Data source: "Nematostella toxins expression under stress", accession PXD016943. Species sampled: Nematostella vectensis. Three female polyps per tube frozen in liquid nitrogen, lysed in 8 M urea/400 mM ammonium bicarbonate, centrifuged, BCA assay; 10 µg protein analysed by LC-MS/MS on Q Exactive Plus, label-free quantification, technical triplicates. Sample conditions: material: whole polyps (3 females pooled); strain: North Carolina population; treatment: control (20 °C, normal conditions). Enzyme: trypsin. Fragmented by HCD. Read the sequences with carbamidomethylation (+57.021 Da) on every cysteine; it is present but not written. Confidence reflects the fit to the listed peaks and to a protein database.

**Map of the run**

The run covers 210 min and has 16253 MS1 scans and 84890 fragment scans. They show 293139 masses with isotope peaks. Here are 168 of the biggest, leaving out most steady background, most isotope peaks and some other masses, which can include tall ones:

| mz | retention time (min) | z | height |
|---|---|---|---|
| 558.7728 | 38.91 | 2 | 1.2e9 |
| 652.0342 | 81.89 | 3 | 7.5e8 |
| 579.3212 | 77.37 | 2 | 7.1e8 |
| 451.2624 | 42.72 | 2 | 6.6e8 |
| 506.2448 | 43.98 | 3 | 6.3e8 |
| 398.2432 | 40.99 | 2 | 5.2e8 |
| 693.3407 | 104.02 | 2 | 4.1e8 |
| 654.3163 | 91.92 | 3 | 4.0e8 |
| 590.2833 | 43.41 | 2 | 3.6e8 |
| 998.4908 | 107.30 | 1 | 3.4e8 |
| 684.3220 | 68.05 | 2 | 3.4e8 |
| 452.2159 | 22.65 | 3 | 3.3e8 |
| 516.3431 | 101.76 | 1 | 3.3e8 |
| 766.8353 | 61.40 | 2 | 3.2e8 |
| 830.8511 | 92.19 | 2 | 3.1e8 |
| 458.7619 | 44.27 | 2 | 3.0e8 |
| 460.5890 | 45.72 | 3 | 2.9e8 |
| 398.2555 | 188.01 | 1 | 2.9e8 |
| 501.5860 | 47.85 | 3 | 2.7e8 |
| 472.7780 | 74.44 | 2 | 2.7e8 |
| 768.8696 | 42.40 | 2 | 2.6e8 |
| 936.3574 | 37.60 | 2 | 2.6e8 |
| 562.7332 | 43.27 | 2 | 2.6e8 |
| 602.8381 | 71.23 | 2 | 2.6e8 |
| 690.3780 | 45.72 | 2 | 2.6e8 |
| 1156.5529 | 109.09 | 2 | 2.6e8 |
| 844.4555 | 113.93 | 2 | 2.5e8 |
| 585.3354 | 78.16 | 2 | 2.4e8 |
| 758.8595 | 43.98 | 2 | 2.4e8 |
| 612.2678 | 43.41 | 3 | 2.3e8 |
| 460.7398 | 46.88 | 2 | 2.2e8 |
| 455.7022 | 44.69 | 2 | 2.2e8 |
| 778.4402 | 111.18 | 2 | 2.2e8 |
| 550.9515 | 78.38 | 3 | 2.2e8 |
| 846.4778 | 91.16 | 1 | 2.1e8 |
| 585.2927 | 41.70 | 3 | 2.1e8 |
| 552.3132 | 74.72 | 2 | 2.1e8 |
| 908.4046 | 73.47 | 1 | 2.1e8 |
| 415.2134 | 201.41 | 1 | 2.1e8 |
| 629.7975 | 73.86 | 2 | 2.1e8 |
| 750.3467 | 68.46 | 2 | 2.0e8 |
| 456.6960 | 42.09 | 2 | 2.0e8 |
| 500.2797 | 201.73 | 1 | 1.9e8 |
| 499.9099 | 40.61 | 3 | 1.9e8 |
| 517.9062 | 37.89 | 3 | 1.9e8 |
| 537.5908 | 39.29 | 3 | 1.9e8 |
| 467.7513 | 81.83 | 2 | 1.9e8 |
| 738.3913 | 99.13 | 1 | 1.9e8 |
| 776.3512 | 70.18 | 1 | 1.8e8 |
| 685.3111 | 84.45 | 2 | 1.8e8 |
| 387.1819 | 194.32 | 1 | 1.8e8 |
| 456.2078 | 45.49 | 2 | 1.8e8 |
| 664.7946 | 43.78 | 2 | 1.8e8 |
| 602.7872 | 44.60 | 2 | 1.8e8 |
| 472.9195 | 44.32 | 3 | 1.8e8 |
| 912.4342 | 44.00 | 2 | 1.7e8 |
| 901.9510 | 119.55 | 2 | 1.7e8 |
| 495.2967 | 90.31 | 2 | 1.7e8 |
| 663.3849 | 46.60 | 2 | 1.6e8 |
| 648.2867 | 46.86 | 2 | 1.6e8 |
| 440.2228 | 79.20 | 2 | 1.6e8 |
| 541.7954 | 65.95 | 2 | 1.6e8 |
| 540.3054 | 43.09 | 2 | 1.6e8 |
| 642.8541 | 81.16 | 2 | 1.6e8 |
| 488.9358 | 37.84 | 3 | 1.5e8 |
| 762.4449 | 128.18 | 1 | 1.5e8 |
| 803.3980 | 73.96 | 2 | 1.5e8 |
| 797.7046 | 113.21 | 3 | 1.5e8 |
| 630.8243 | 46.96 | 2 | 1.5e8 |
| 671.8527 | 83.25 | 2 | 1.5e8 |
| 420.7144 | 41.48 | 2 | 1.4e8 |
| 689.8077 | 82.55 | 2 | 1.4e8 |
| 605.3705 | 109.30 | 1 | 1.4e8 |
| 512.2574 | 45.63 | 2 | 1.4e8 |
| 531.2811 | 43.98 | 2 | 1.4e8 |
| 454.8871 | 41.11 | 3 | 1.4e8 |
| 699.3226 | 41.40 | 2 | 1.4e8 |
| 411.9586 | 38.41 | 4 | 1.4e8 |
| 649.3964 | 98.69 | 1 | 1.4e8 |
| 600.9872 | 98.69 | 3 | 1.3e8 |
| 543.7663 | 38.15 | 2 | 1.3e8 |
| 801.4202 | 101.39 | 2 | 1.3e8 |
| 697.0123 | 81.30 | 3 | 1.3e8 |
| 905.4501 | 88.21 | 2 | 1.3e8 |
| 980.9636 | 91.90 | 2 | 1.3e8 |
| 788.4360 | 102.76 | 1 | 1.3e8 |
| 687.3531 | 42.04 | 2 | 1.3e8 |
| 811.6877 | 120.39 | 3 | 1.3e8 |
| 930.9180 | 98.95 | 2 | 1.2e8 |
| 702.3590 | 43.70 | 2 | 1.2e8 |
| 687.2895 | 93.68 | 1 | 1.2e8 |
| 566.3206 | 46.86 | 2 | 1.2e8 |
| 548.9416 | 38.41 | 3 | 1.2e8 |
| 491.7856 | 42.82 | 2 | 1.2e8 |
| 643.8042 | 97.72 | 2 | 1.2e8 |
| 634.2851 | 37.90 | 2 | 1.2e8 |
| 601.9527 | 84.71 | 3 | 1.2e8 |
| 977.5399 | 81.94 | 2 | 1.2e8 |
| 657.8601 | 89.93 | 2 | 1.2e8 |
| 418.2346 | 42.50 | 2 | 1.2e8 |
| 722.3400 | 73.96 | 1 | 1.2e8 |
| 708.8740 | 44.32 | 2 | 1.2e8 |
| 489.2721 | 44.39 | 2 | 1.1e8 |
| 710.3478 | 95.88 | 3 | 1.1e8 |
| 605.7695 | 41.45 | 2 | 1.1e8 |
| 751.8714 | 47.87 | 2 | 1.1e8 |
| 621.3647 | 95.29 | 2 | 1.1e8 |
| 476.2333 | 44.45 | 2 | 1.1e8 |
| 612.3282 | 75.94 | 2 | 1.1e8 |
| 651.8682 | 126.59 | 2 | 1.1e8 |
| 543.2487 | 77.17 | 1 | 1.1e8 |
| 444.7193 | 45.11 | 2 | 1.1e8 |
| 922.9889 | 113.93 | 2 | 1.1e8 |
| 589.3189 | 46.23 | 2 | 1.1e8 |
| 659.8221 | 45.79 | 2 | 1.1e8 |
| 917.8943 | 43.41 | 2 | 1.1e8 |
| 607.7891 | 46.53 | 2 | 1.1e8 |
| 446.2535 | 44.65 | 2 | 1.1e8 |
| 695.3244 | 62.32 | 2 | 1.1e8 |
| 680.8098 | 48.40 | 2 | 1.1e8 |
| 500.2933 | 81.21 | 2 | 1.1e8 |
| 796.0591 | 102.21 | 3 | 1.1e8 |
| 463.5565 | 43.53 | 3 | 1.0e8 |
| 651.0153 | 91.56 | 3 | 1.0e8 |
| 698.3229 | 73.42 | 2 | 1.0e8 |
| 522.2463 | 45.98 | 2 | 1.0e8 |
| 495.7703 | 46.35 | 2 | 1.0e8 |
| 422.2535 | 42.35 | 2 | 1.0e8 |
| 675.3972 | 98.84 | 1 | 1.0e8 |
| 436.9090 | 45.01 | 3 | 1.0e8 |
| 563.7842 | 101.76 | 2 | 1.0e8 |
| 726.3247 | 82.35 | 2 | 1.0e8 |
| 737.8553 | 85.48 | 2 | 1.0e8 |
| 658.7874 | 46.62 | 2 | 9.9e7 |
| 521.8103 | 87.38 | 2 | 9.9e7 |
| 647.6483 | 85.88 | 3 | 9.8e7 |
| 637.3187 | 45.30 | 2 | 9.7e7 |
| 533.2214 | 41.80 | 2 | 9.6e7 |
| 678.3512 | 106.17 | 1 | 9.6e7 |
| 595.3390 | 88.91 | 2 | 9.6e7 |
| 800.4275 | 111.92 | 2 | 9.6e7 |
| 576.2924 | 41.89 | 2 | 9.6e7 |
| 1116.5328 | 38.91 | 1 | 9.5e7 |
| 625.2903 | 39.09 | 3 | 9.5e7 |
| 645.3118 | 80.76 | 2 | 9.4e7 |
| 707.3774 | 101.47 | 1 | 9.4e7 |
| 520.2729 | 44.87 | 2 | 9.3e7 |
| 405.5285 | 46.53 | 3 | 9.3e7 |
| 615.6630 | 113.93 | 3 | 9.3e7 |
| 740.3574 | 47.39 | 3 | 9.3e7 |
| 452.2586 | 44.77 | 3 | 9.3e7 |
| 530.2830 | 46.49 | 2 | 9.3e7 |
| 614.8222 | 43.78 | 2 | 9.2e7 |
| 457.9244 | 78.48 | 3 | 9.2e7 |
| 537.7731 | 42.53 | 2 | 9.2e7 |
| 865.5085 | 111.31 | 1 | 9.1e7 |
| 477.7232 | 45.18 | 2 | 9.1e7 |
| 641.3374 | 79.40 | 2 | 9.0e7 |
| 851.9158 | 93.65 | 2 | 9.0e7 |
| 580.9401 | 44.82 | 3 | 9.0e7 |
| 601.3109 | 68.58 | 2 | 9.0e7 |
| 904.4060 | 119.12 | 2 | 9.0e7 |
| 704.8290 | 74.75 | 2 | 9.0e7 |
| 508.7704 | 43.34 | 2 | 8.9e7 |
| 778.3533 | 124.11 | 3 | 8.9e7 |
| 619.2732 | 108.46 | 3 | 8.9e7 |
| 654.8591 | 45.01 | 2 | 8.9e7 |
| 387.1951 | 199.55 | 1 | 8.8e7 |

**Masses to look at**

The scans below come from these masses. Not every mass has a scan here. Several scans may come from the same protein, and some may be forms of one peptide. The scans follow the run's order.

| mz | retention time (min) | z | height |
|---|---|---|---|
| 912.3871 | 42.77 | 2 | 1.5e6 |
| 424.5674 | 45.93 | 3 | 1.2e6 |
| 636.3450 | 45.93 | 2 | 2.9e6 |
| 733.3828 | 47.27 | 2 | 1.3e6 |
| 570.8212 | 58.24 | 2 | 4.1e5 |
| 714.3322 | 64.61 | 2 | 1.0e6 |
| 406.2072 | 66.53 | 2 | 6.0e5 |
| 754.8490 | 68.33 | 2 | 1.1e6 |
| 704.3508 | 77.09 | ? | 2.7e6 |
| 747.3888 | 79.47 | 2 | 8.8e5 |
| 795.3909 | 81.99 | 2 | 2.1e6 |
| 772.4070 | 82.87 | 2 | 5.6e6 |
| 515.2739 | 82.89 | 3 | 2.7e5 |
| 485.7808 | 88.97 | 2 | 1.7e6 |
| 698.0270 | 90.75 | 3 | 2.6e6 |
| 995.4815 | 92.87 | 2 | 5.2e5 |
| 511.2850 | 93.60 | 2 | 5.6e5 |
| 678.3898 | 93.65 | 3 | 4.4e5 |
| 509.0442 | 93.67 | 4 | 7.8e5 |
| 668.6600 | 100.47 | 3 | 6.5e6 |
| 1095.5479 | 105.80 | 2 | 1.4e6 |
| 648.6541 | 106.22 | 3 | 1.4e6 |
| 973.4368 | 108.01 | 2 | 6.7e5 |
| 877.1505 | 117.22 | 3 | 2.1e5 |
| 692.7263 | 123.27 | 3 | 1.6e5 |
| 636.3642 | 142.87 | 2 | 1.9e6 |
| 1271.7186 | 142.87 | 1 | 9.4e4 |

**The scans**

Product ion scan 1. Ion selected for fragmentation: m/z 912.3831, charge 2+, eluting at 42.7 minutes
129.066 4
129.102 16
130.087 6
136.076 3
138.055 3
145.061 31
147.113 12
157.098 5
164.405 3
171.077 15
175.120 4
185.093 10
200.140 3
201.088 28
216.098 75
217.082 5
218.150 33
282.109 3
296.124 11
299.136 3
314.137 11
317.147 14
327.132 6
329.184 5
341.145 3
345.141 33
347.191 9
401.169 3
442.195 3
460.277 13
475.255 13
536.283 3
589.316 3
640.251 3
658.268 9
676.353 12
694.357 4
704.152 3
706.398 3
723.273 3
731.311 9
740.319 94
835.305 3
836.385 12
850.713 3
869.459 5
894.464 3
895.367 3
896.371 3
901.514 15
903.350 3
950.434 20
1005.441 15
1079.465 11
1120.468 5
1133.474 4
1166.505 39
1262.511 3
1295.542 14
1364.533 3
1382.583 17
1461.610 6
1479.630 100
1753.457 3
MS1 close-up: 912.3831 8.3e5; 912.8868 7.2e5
Peptide: SGAEPSESENCSELEAK
Est. probability: 90%
Peak labels: y13 at 1479.630, y13++ at 740.319, b3 at 216.098, y10 at 1166.505, b4 at 345.141, y2 at 218.150, b2 at 145.061, int. AE at 201.088, y8 at 950.434, y12 at 1382.583, y1-H2O at 129.102, a4 at 317.147, y11 at 1295.542, y4 at 460.277, y1 at 147.113, y6 at 676.353, y7 at 836.385, int. EPS-H2O at 296.124, y9 at 1079.465, int. EPS at 314.137, int. PS at 185.093, b7 at 658.268, y13-H2O++ at 731.311, y3 at 347.191, b4-H2O at 327.132, y1-NH3 at 130.087, y13-H2O at 1461.610, y3-H2O at 329.184, int. SE at 217.082, int. PS-CO at 157.098, int. GA at 129.066, int. PSES at 401.169, b5 at 442.195, y5 at 589.316, b7-H2O at 640.251, y2-H2O at 200.140

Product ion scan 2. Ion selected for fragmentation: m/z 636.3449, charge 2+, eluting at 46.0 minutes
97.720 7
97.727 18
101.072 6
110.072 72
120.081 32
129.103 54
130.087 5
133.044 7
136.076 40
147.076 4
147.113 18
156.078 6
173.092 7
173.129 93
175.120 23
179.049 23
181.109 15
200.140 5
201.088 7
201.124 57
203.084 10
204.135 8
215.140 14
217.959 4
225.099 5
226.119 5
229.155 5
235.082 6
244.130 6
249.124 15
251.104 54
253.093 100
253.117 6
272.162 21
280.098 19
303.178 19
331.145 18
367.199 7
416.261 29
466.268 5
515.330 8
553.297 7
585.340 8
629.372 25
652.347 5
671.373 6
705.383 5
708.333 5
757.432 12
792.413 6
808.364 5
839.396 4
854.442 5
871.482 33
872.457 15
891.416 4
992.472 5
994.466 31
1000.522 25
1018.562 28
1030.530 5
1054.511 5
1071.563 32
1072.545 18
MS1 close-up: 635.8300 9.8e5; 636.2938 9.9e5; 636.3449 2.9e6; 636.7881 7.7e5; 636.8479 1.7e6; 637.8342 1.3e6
Peptide: SLAENQNVLQR
Est. probability: 99%
Peak labels: a2 at 173.129, b2 at 201.124, y7 at 871.482, y9 at 1071.563, y3 at 416.261, y8 at 1000.522, y5 at 629.372, y1 at 175.120, b3 at 272.162, y2 at 303.178, y6 at 757.432, y4 at 515.330, immonium Q at 101.072, y9-NH3 at 1054.511, y7-NH3 at 854.442, b8-NH3 at 839.396

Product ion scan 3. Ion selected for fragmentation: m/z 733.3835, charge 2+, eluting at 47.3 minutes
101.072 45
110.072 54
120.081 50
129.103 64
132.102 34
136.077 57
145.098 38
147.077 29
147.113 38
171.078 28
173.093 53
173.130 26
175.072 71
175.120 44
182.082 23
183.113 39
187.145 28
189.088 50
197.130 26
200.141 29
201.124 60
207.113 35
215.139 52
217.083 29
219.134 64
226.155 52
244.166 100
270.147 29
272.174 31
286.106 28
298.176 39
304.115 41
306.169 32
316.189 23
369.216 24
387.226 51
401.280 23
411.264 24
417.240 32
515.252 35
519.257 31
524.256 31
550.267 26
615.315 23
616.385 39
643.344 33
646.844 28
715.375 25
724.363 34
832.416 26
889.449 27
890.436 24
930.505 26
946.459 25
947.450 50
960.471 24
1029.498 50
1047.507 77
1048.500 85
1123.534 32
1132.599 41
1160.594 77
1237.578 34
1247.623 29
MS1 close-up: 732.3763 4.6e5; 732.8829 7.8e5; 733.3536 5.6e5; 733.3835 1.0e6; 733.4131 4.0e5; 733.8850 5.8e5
Peptide: STSSRPTTAGTISSL
Est. probability: 99%
Peak labels: b11 at 1047.507, b12 at 1160.594, y2 at 219.134, y2-H2O at 201.124, b11-H2O at 1029.498, b2 at 189.088, a12 at 1132.599, b11-H2O++ at 515.252, prec-H2O++ at 724.363, y1 at 132.102, y3 at 306.169, b5 at 519.257, b11++ at 524.256, b13 at 1247.623, b2-H2O at 171.078, b9 at 889.449, b10 at 946.459, b13-H2O++ at 615.315

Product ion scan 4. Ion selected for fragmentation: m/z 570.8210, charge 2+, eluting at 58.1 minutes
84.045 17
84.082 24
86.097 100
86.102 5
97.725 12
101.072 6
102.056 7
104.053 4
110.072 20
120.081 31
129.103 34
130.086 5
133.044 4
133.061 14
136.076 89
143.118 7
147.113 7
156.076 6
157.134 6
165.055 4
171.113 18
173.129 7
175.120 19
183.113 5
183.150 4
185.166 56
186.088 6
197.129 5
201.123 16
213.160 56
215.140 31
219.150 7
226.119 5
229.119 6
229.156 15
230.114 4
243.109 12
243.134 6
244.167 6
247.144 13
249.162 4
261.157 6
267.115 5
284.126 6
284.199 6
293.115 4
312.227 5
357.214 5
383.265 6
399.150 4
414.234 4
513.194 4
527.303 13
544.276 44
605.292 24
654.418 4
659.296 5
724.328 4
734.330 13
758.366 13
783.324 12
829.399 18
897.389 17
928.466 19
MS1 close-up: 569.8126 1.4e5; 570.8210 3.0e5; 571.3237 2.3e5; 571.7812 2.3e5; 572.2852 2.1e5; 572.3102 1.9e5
Peptide: VLVAVDPADNK
Est. probability: 99%
Peak labels: immonium L/I at 86.097, a2 at 185.166, b2 at 213.160, y5 at 544.276, y1-H2O at 129.103, immonium K-NH3 at 84.082, y9 at 928.466, y8 at 829.399, y7 at 758.366, y1 at 147.113, b4 at 383.265, y2 at 261.157, int. LVA at 284.199, int. DPA at 284.126, b3 at 312.227, y6 at 659.296, y1-NH3 at 130.086, int. DPAD at 399.150

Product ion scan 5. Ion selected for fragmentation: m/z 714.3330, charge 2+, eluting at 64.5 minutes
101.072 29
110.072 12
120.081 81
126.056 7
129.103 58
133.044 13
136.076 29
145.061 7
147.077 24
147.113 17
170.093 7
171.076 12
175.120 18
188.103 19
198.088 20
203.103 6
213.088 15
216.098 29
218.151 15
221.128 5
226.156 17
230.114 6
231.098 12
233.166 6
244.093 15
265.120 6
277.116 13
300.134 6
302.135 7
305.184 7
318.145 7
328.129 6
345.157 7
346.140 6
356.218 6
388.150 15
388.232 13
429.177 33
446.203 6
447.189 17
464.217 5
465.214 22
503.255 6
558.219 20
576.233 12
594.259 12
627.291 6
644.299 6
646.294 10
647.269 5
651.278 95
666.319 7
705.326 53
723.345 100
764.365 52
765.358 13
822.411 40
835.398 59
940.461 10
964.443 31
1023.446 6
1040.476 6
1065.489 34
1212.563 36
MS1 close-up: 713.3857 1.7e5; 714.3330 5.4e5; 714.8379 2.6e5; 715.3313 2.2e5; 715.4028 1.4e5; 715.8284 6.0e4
Peptide: QSFTEAIGECSAK
Est. probability: 99%
Peak labels: y6 at 651.278, immonium F at 120.081, y8 at 835.398, y1-H2O at 129.103, prec-H2O++ at 705.326, y7 at 764.365, y11 at 1212.563, y10 at 1065.489, y9 at 964.443, a1 at 101.072, b2 at 216.098, y4 at 465.214, b2-H2O at 198.088, a2 at 188.103, b4-NH3 at 447.189, y1 at 147.113, int. TE-H2O at 213.088, y2 at 218.151, immonium C(cam) at 133.044, b5-NH3 at 576.233, y5 at 594.259, int. TE at 231.098, b6-H2O at 646.294, y3 at 305.184, b3-H2O at 345.157, int. TEA at 302.135, b3-NH3 at 346.140, b4-H2O at 446.203, int. TE-CO at 203.103, b4 at 464.217, b6-NH3 at 647.269

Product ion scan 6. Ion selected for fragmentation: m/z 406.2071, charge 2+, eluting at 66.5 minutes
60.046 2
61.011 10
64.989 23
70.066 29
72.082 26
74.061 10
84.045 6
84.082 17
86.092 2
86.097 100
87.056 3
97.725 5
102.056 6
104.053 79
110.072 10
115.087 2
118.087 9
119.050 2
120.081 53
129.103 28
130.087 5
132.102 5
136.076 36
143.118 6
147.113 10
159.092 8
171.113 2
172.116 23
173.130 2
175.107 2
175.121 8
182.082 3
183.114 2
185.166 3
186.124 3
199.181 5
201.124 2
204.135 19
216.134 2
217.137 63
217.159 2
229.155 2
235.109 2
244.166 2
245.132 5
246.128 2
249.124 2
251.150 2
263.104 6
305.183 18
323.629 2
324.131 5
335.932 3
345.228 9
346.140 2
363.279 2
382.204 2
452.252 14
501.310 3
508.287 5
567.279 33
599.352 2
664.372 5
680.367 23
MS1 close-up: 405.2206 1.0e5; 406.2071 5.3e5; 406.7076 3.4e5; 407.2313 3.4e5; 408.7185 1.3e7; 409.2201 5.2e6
Peptide: MLDFTGK
Est. probability: 99%
Peak labels: immonium L/I at 86.097, immonium M at 104.053, a2 at 217.137, immonium F at 120.081, y5 at 567.279, y1-H2O at 129.103, y6 at 680.367, y2 at 204.135, y3 at 305.183, immonium K-NH3 at 84.082, y4 at 452.252, y1 at 147.113, immonium T at 74.061, int. DF at 263.104, y1-NH3 at 130.087, b2 at 245.132, y2-H2O at 186.124, int. DF-CO at 235.109, int. FT at 249.124

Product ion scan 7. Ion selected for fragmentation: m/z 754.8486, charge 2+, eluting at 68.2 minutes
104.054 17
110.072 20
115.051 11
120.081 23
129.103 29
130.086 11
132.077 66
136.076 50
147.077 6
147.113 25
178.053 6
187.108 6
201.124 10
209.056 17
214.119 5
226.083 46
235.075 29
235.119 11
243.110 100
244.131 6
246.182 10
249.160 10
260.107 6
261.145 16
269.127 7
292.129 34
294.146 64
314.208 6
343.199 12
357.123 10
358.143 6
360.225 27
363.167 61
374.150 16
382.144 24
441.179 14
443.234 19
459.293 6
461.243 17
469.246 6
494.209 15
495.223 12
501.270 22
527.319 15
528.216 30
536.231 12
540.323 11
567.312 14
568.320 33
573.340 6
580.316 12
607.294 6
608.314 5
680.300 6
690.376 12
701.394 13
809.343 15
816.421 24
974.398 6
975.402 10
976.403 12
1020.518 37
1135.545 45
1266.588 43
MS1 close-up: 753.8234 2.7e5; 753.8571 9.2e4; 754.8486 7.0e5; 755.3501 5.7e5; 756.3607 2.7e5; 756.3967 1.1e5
Peptide: NQMDGFDQNVNVK
Est. probability: 99%
Peak labels: b2 at 243.110, b2-NH3 at 226.083, y10 at 1135.545, y11 at 1266.588, y9 at 1020.518, y1-H2O at 129.103, y3 at 360.225, y1 at 147.113, y7 at 816.421, immonium F at 120.081, immonium M at 104.054, b3 at 374.150, y6 at 701.394, y3-NH3 at 343.199, y1-NH3 at 130.086, b3-NH3 at 357.123, y2 at 246.182, y4 at 459.293, y5 at 573.340

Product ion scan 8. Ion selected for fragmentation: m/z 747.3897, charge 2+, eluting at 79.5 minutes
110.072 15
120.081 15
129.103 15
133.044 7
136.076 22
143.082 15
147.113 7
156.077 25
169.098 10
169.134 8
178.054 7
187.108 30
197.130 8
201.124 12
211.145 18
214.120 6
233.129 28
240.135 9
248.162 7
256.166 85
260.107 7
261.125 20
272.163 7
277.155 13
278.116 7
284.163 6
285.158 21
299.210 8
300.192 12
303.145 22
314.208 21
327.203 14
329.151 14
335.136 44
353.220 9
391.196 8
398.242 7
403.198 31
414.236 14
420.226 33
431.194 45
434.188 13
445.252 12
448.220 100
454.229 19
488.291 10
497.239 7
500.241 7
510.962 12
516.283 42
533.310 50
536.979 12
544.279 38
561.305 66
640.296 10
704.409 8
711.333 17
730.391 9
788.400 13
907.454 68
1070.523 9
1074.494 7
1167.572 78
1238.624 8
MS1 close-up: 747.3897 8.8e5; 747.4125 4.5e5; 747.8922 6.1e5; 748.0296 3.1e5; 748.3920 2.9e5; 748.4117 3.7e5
Peptide: AALAPYPVAGGDYTK
Est. probability: 99%
Peak labels: b3 at 256.166, y11 at 1167.572, y9 at 907.454, immonium Y at 136.076, int. VAGG at 285.158, y9++ at 454.229, y7 at 711.333, y1-H2O at 129.103, b2 at 143.082, b4 at 327.203, y6 at 640.296, y10 at 1070.523, int. ALAP at 353.220, a4 at 299.210, y1 at 147.113, int. PVAGGD at 497.239, y2 at 248.162

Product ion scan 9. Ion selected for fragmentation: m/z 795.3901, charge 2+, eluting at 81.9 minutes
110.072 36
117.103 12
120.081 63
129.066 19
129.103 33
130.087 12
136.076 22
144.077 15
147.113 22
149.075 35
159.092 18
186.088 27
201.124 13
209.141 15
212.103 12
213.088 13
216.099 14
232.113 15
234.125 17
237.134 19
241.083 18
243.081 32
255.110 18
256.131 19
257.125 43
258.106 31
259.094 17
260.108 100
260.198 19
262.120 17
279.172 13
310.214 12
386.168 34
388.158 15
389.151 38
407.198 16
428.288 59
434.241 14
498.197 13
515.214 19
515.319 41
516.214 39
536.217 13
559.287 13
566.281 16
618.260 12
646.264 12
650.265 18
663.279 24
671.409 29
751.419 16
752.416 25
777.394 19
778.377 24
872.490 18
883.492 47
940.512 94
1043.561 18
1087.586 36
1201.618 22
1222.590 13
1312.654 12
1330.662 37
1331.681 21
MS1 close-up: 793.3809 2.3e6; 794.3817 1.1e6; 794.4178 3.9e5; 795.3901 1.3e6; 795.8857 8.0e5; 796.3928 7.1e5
Peptide: MQENFGPDGVSPALK
Est. probability: 99%
Peak labels: b2 at 260.108, y10 at 940.512, immonium F at 120.081, y4 at 428.288, y9 at 883.492, y5 at 515.319, b3 at 389.151, y13 at 1330.662, y11 at 1087.586, y1-H2O at 129.103, b2-NH3 at 243.081, y7 at 671.409, y1 at 147.113, y12 at 1201.618, y2 at 260.198, int. SPA at 256.131, b5 at 650.265, int. NF-CO at 234.125, int. NF at 262.120, a2 at 232.113, int. PD at 213.088, y1-NH3 at 130.087, y13-H2O at 1312.654

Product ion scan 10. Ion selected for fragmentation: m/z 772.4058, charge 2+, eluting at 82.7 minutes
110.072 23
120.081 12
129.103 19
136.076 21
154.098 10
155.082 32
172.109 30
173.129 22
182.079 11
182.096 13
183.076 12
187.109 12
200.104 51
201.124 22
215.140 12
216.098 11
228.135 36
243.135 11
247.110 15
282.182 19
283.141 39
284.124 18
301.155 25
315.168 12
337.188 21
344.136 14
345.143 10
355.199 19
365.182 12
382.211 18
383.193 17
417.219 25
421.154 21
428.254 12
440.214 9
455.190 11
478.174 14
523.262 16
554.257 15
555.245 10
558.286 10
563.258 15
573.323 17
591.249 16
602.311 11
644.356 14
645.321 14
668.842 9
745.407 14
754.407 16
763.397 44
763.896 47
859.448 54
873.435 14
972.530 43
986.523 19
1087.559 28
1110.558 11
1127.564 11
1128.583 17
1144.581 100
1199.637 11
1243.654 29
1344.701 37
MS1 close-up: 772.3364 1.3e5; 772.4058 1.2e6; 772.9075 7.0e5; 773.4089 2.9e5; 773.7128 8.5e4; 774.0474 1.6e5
Peptide: QATVGDINTARPGML
Est. probability: 99%
Peak labels: y11 at 1144.581, y8 at 859.448, b2 at 200.104, prec-NH3++ at 763.896, prec-H2O++ at 763.397, y9 at 972.530, b3-H2O at 283.141, y13 at 1344.701, int. IN at 228.135, int. PG at 155.082, a2 at 172.109, y12 at 1243.654, y10 at 1087.559, y4 at 417.219, b3 at 301.155, int. TV-CO at 173.129, int. TV at 201.124, b3-NH3 at 284.124, b4-H2O at 382.211, y5 at 573.323, b4-NH3 at 383.193, b6-H2O at 554.257, y7 at 745.407, y6 at 644.356, b2-NH3 at 183.076, b11-NH3 at 1110.558, int. NT at 216.098, b6-NH3 at 555.245, b5-NH3 at 440.214

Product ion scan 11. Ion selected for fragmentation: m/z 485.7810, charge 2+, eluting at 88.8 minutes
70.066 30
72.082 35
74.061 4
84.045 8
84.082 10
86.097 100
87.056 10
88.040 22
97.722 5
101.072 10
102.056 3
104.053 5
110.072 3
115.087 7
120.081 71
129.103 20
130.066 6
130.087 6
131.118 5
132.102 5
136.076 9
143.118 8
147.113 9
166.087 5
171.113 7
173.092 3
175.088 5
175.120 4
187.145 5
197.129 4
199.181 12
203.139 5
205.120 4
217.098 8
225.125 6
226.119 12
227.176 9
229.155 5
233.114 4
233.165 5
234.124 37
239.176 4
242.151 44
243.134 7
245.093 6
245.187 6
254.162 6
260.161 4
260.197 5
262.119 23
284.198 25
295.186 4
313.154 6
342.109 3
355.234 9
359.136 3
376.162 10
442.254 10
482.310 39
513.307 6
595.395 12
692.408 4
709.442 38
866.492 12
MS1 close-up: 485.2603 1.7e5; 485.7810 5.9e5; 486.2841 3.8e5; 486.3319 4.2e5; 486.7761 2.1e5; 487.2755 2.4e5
Peptide: unassigned

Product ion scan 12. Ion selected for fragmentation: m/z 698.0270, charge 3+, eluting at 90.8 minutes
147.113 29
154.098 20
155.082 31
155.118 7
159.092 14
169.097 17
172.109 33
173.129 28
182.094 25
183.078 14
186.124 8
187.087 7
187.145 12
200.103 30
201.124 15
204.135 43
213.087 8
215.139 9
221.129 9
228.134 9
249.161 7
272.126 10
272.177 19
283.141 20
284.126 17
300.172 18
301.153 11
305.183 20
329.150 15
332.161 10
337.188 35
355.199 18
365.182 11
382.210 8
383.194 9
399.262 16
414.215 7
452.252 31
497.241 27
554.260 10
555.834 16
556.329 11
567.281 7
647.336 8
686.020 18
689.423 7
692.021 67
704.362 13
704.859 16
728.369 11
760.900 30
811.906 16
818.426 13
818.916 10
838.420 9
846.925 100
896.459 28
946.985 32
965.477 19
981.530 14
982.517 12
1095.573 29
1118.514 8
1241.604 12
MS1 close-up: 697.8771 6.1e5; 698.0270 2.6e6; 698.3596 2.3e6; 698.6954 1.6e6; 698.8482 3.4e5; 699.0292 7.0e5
Against scan 10, the neutral mass is about 548.26 Da heavier. Shared peaks include scan 10's b2 and b3. Shifted by that mass: that scan's y4 to 965.477 (y9 here).
Peptide: QATVGDINTARPGMLDFTGK
Est. probability: 99%
Peak labels: y16++ at 846.925, prec-H2O+++ at 692.021, y2 at 204.135, a2 at 172.109, y18++ at 946.985, int. PG at 155.082, y4 at 452.252, b2 at 200.103, y14++ at 760.900, y1 at 147.113, y17++ at 896.459, int. TV-CO at 173.129, b2-H2O at 182.094, b3-H2O at 283.141, y3 at 305.183, y9 at 965.477, b3-NH3 at 284.126, b16-H2O++ at 811.906, y13++ isotope at 704.859, int. TV at 201.124, b2-NH3 at 183.078, y13++ at 704.362, b3 at 301.153, b6-H2O at 554.260, int. VGD at 272.126, y16-NH3++ at 838.420, b4-NH3 at 383.194, int. IN at 228.134, b4-H2O at 382.210, y2-H2O at 186.124, y12++ at 647.336, y5 at 567.281

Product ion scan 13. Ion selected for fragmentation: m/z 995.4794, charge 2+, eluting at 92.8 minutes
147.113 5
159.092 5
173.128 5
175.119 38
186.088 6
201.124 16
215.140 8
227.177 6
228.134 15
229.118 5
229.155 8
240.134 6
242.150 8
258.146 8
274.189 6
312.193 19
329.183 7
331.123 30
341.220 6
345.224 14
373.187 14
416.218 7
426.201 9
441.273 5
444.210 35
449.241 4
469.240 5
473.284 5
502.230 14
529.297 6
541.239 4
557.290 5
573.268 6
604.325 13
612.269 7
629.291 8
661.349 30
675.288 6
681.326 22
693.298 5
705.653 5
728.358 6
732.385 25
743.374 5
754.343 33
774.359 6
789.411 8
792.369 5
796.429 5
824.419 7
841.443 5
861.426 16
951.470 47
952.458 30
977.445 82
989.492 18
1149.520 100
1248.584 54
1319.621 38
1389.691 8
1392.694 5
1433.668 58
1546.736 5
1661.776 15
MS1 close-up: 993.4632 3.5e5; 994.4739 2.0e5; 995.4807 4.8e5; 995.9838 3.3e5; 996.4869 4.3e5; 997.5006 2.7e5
Peptide: ISGADINAVCQEAGMQAVR
Est. probability: 90%
Peak labels: y10 at 1149.520, y13 at 1433.668, y11 at 1248.584, y1 at 175.119, y12 at 1319.621, b5 at 444.210, y6 at 661.349, int. SGAD at 331.123, y7 at 732.385, y9 at 989.492, b2 at 201.124, y8 at 861.426, y15 at 1661.776, int. IN at 228.134, y3 at 345.224, y5 at 604.325, b5-H2O at 426.201, b3 at 258.146, a5 at 416.218, b4 at 329.183, b9-NH3 at 824.419, b3-H2O at 240.134, y2 at 274.189, a6 at 529.297, int. NA at 186.088, b6 at 557.290, y4 at 473.284, y14 at 1546.736, b9 at 841.443, a2 at 173.128, int. DI at 229.118

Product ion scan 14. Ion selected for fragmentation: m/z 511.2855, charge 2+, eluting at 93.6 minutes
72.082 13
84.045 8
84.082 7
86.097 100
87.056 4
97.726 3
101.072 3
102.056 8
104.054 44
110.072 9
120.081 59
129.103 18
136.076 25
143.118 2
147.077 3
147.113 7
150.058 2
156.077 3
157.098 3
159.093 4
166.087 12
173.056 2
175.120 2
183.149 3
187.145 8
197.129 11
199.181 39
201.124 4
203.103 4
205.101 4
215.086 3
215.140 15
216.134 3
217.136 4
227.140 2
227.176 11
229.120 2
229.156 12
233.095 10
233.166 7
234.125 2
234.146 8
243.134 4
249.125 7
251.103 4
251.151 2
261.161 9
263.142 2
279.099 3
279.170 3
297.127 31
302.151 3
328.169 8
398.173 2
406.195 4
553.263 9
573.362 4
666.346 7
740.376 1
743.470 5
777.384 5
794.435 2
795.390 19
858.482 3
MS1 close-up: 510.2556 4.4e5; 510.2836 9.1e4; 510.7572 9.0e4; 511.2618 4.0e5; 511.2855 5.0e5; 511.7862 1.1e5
Peptide: LIELFGDSK
Est. probability: 99%
Peak labels: immonium L/I at 86.097, immonium F at 120.081, a2 at 199.181, y7 at 795.390, y1-H2O at 129.103, int. IE-CO at 215.140, b2 at 227.176, int. LF at 261.161, y5 at 553.263, y2 at 234.146, immonium E at 102.056, immonium E-H2O at 84.045, int. LF-CO at 233.166, immonium K-NH3 at 84.082, y6 at 666.346, y1 at 147.113, y7-H2O at 777.384, int. IE at 243.134, y4 at 406.195, y2-H2O at 216.134, int. GD at 173.056

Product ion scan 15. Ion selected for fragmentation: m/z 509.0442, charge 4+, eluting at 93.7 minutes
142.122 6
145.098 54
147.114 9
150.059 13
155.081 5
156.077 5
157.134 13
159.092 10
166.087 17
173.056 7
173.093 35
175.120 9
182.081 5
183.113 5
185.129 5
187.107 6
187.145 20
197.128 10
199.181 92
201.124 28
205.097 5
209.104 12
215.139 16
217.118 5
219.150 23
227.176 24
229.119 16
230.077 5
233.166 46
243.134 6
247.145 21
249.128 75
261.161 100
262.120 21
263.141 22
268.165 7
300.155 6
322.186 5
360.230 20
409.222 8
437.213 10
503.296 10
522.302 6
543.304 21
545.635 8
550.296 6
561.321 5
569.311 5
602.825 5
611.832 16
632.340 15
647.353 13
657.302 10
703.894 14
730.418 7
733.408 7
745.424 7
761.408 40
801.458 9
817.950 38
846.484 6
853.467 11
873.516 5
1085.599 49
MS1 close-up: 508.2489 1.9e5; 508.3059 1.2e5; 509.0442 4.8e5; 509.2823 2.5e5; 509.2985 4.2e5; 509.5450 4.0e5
Peptide: LLTAIDIAHPDKIEQLSR
Est. probability: 99%
Peak labels: a2 at 199.181, y9 at 1085.599, y13++ at 761.408, y14++ at 817.950, b2 at 227.176, y9++ at 543.304, y10++ at 611.832, y5 at 632.340, y12++ at 703.894, y11++ at 647.353, y15++ at 853.467, y4 at 503.296, int. DIAH at 437.213, y1 at 175.120, y14+++ at 545.635, y6 at 745.424, int. AID at 300.155, y10-H2O++ at 602.825, y15+++ at 569.311, int. IAH at 322.186, y7 at 873.516

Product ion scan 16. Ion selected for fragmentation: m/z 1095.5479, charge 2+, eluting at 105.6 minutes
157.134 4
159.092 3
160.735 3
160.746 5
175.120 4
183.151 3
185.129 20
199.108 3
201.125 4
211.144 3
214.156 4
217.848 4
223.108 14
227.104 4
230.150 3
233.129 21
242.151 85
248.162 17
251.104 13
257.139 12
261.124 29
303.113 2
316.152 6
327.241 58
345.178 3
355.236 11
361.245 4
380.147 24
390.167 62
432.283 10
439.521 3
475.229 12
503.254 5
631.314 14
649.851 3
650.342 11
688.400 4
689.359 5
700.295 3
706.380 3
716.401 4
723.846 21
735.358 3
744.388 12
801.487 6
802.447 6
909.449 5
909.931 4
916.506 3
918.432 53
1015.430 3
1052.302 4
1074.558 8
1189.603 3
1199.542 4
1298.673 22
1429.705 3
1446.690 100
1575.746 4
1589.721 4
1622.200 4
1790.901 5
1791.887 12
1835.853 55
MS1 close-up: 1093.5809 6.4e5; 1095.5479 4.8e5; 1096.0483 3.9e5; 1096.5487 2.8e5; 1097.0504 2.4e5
Peptide: IAGIPYEPCDSADLQQAITK
Est. probability: 99%
Peak labels: y13 at 1446.690, b3 at 242.151, int. PYE at 390.167, a4 at 327.241, y16 at 1835.853, y16++ at 918.432, int. PY at 261.124, int. PY-CO at 233.129, y13++ at 723.846, b2 at 185.129, y2 at 248.162, b7 at 744.388, b4 at 355.236, y4 at 432.283, y7 at 801.487, int. IPYE at 503.254, y3 at 361.245, a2 at 157.134, a3 at 214.156, y14 at 1575.746, y6 at 688.400, int. EP at 227.104, a7 at 716.401, y16-NH3++ at 909.931, y8 at 916.506, y11 at 1189.603, int. IP-CO at 183.151, y2-H2O at 230.150, int. IP at 211.144, int. EP-CO at 199.108

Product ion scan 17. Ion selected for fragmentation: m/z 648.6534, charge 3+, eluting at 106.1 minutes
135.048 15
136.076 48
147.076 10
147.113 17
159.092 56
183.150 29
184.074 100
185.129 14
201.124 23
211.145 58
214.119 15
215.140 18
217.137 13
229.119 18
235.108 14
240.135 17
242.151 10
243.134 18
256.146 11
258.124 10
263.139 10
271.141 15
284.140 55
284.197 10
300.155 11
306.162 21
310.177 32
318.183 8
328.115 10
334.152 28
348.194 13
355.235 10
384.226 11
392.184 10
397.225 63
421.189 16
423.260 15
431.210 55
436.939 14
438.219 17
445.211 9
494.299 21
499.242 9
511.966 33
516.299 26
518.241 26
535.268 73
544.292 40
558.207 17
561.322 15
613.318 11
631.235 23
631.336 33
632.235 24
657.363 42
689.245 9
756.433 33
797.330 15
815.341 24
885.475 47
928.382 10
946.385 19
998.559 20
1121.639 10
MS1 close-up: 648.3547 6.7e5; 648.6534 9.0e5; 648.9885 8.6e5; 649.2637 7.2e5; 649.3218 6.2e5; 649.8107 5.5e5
Peptide: EKPDDTEMLEVYALYK
Est. probability: 99%
Peak labels: immonium Y at 136.076, y7 at 885.475, y5 at 657.363, y6 at 756.433, y2 at 310.177, b7 at 815.341, y4 at 494.299, y8 at 998.559, b8 at 946.385, y1 at 147.113, int. PDDTE at 558.207, b2-H2O at 240.135, y3 at 423.260, b7-H2O at 797.330, int. YAL at 348.194, int. EVY at 392.184, b8-H2O at 928.382, int. PDD at 328.115, y2-NH3++ at 147.076, int. PDDTEM at 689.245

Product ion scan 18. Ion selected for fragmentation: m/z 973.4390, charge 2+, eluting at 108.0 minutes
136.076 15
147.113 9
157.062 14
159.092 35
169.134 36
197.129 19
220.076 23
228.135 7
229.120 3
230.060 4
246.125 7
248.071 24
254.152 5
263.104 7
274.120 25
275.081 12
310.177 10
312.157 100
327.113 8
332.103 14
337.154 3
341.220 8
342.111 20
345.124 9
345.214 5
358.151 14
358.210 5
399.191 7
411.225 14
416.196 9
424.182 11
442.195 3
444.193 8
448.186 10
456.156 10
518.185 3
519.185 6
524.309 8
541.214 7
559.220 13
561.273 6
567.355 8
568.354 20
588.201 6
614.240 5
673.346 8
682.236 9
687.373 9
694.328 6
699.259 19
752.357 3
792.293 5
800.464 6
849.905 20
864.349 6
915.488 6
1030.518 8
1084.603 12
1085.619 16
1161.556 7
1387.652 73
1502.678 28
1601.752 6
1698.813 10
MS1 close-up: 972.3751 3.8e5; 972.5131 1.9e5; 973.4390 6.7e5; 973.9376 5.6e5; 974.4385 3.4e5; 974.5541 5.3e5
Peptide: CSPVDPEMDDLYITYK
Est. probability: 99%
Peak labels: int. PVD at 312.157, y11 at 1387.652, y12 at 1502.678, b2 at 248.071, a2 at 220.076, y14++ at 849.905, immonium Y at 136.076, y3 at 411.225, b5 at 559.220, y14 at 1698.813, y2 at 310.177, y1 at 147.113, b3 at 345.124, a4 at 416.196, y5 at 687.373, b3-H2O at 327.113, y8 at 1030.518, y4 at 524.309, b4 at 444.193, y9 at 1161.556, int. SPVD at 399.191, b5-H2O at 541.214, int. PEMDD at 588.201, y13 at 1601.752, y6 at 800.464, y7 at 915.488, y11++ at 694.328, b2-H2O at 230.060

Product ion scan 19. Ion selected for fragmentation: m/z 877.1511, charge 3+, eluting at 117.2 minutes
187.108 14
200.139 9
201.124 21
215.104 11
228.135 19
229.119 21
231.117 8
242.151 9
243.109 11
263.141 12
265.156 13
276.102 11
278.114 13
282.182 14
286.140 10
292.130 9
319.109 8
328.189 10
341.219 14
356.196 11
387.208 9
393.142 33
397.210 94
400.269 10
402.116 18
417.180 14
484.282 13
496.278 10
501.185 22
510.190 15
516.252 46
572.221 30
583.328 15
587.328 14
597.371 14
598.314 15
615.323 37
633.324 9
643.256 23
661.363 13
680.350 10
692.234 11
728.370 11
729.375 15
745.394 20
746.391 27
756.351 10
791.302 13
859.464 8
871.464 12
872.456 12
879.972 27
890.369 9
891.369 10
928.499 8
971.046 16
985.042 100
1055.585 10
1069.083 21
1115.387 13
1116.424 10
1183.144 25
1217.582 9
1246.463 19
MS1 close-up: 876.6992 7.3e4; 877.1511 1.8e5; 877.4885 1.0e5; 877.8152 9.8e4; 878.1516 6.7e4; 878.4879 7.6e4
Peptide: LLGPCNKPDSRPPVVGAPIPAIDVF
Est. probability: 60%
Peak labels: b19++ at 985.042, b17++ at 879.972, b23++ at 1183.144, b21++ at 1069.083, y2 at 265.156, y6 at 661.363, prec-NH3+++ at 871.464, b18++ at 928.499

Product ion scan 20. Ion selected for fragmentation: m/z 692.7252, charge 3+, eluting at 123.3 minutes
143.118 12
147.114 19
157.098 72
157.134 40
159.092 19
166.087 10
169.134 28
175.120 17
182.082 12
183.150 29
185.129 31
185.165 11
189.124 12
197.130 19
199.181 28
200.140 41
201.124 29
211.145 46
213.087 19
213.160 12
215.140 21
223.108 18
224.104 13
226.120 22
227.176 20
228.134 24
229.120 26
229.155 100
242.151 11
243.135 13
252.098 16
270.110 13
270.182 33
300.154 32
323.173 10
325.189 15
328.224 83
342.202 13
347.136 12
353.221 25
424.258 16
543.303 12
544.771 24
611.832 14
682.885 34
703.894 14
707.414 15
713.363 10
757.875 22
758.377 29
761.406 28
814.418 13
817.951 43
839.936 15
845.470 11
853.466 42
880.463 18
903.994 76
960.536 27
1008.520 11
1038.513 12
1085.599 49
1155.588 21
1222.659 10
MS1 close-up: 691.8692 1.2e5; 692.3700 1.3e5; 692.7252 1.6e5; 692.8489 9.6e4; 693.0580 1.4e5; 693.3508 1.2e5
Compared with scan 15, this peptide measures about 43.01 Da heavier. Recurring here: scan 15's y1, y9, y9++, y10++, y12++, y13++, y14++ and y15++. Shifted by that mass: that scan's b2 to 270.182.
Peptide: [Carbamyl]-LLTAIDIAHPDKIEQLSR
Est. probability: 85%
Peak labels: y16++ at 903.994, b1 at 157.098, y9 at 1085.599, y14++ at 817.951, y15++ at 853.466, b2 at 270.182, int. AID at 300.154, y13++ at 761.406, y17++ at 960.536, b3-H2O at 353.221, y1 at 175.120, b4-H2O at 424.258, y10++ at 611.832, y12++ at 703.894, int. IDI at 342.202, y9++ at 543.303, y10 at 1222.659

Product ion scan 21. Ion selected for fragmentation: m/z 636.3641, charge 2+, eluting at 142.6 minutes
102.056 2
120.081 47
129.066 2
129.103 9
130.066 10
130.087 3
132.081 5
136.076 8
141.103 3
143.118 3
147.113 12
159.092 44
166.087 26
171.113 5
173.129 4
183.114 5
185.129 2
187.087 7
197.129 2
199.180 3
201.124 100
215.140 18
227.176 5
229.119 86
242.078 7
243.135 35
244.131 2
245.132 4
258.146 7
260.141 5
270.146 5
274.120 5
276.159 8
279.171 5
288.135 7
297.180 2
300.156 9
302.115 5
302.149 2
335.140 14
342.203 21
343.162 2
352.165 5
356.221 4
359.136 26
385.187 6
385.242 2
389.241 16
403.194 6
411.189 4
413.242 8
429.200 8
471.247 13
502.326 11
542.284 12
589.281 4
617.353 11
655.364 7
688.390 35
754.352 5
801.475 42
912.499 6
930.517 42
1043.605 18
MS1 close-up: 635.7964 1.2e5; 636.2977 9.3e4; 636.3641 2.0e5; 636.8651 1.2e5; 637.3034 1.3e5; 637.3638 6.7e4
Peptide: DLLEIADILEK
Est. probability: 99%
Peak labels: a2 at 201.124, b2 at 229.119, y8 at 930.517, y7 at 801.475, y6 at 688.390, int. LE at 243.135, b3 at 342.203, y9 at 1043.605, int. LE-CO at 215.140, y3 at 389.241, b4 at 471.247, y1 at 147.113, y5 at 617.353, y4 at 502.326, y1-H2O at 129.103, int. IAD at 300.156, int. EIAD at 429.200, y2 at 276.159, int. IADI at 413.242, y2-H2O at 258.146, b6 at 655.364, int. LL at 227.176, int. LLE at 356.221, int. LL-CO at 199.180, y1-NH3 at 130.087, immonium E at 102.056, int. IA at 185.129

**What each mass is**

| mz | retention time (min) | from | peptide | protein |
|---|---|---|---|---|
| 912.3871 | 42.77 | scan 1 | SGAEPSESENCSELEAK | GrpE protein homolog (A7RMW1) |
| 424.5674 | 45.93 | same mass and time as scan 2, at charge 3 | SLAENQNVLQR | GrpE protein homolog (A7RMW1) |
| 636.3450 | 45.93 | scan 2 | SLAENQNVLQR | GrpE protein homolog (A7RMW1) |
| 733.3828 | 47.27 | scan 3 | STSSRPTTAGTISSL | 26S proteasome regulatory subunit 6B (A7RYL2) |
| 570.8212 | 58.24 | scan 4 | VLVAVDPADNK | Dystroglycan 1 (A7SEJ5) |
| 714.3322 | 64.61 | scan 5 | QSFTEAIGECSAK | Dystroglycan 1 (A7SEJ5) |
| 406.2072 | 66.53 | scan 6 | MLDFTGK | ACB domain-containing protein (A7RG39) |
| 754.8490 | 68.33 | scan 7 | NQMDGFDQNVNVK | 26S proteasome regulatory subunit 6B (A7RYL2) |
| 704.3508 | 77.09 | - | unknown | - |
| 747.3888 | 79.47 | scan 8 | AALAPYPVAGGDYTK | Dystroglycan 1 (A7SEJ5) |
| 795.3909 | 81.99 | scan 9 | MQENFGPDGVSPALK | Dystroglycan 1 (A7SEJ5) |
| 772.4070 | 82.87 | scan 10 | QATVGDINTARPGML | ACB domain-containing protein (A7RG39) |
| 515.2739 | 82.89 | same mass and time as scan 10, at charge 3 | QATVGDINTARPGML | ACB domain-containing protein (A7RG39) |
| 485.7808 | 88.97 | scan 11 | unknown | - |
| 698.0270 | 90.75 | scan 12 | QATVGDINTARPGMLDFTGK | ACB domain-containing protein (A7RG39) |
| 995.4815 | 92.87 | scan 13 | ISGADINAVCQEAGMQAVR | 26S proteasome regulatory subunit 6B (A7RYL2) |
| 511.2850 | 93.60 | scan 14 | LIELFGDSK | Dystroglycan 1 (A7SEJ5) |
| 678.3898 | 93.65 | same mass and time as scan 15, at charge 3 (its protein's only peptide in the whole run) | LLTAIDIAHPDKIEQLSR | Glutathione S-transferase kappa (A7SFL2) (rests on one peptide) |
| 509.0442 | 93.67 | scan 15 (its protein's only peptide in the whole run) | LLTAIDIAHPDKIEQLSR | Glutathione S-transferase kappa (A7SFL2) (rests on one peptide) |
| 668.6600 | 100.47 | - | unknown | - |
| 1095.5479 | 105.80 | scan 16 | IAGIPYEPCDSADLQQAITK | Dystroglycan 1 (A7SEJ5) |
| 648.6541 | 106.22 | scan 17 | EKPDDTEMLEVYALYK | ACB domain-containing protein (A7RG39) |
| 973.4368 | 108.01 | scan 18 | CSPVDPEMDDLYITYK | 26S proteasome regulatory subunit 6B (A7RYL2) |
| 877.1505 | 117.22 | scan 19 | LLGPCNKPDSRPPVVGAPIPAIDVF (uncertain) | Dystroglycan 1 (A7SEJ5), if the peptide is right |
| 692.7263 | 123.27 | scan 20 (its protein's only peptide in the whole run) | [Carbamyl]-LLTAIDIAHPDKIEQLSR | Glutathione S-transferase kappa (A7SFL2) (rests on one peptide) |
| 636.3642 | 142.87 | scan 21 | DLLEIADILEK | GrpE protein homolog (A7RMW1) |
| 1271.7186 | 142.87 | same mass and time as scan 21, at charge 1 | DLLEIADILEK | GrpE protein homolog (A7RMW1) |

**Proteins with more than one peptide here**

- Scans 1, 2 and 21: 3 peptides of GrpE protein homolog (NEMVEDRAFT_v1g179966, A7RMW1). These scans cover residues 57-73, 98-108 and 127-137 of its 234 residues.
- Scans 3, 7, 13 and 18: 4 peptides of 26S proteasome regulatory subunit 6B (NEMVEDRAFT_v1g236753, A7RYL2). These scans cover residues 14-44, 293-305 and 369-387 of its 417 residues.
- Scans 4, 5, 8, 9, 14 and 16: 6 peptides of Dystroglycan 1 (NEMVEDRAFT_v1g244701, A7SEJ5). These scans cover residues 927-946, 1187-1199, 1283-1293, 1384-1392 and 1605-1634 of its 1904 residues. Scan 19 may belong here too.
- Scans 6, 10, 12 and 17: 4 peptides of ACB domain-containing protein (NEMVEDRAFT_v1g81002, A7RG39). These scans cover residues 13-48 of its 61 residues.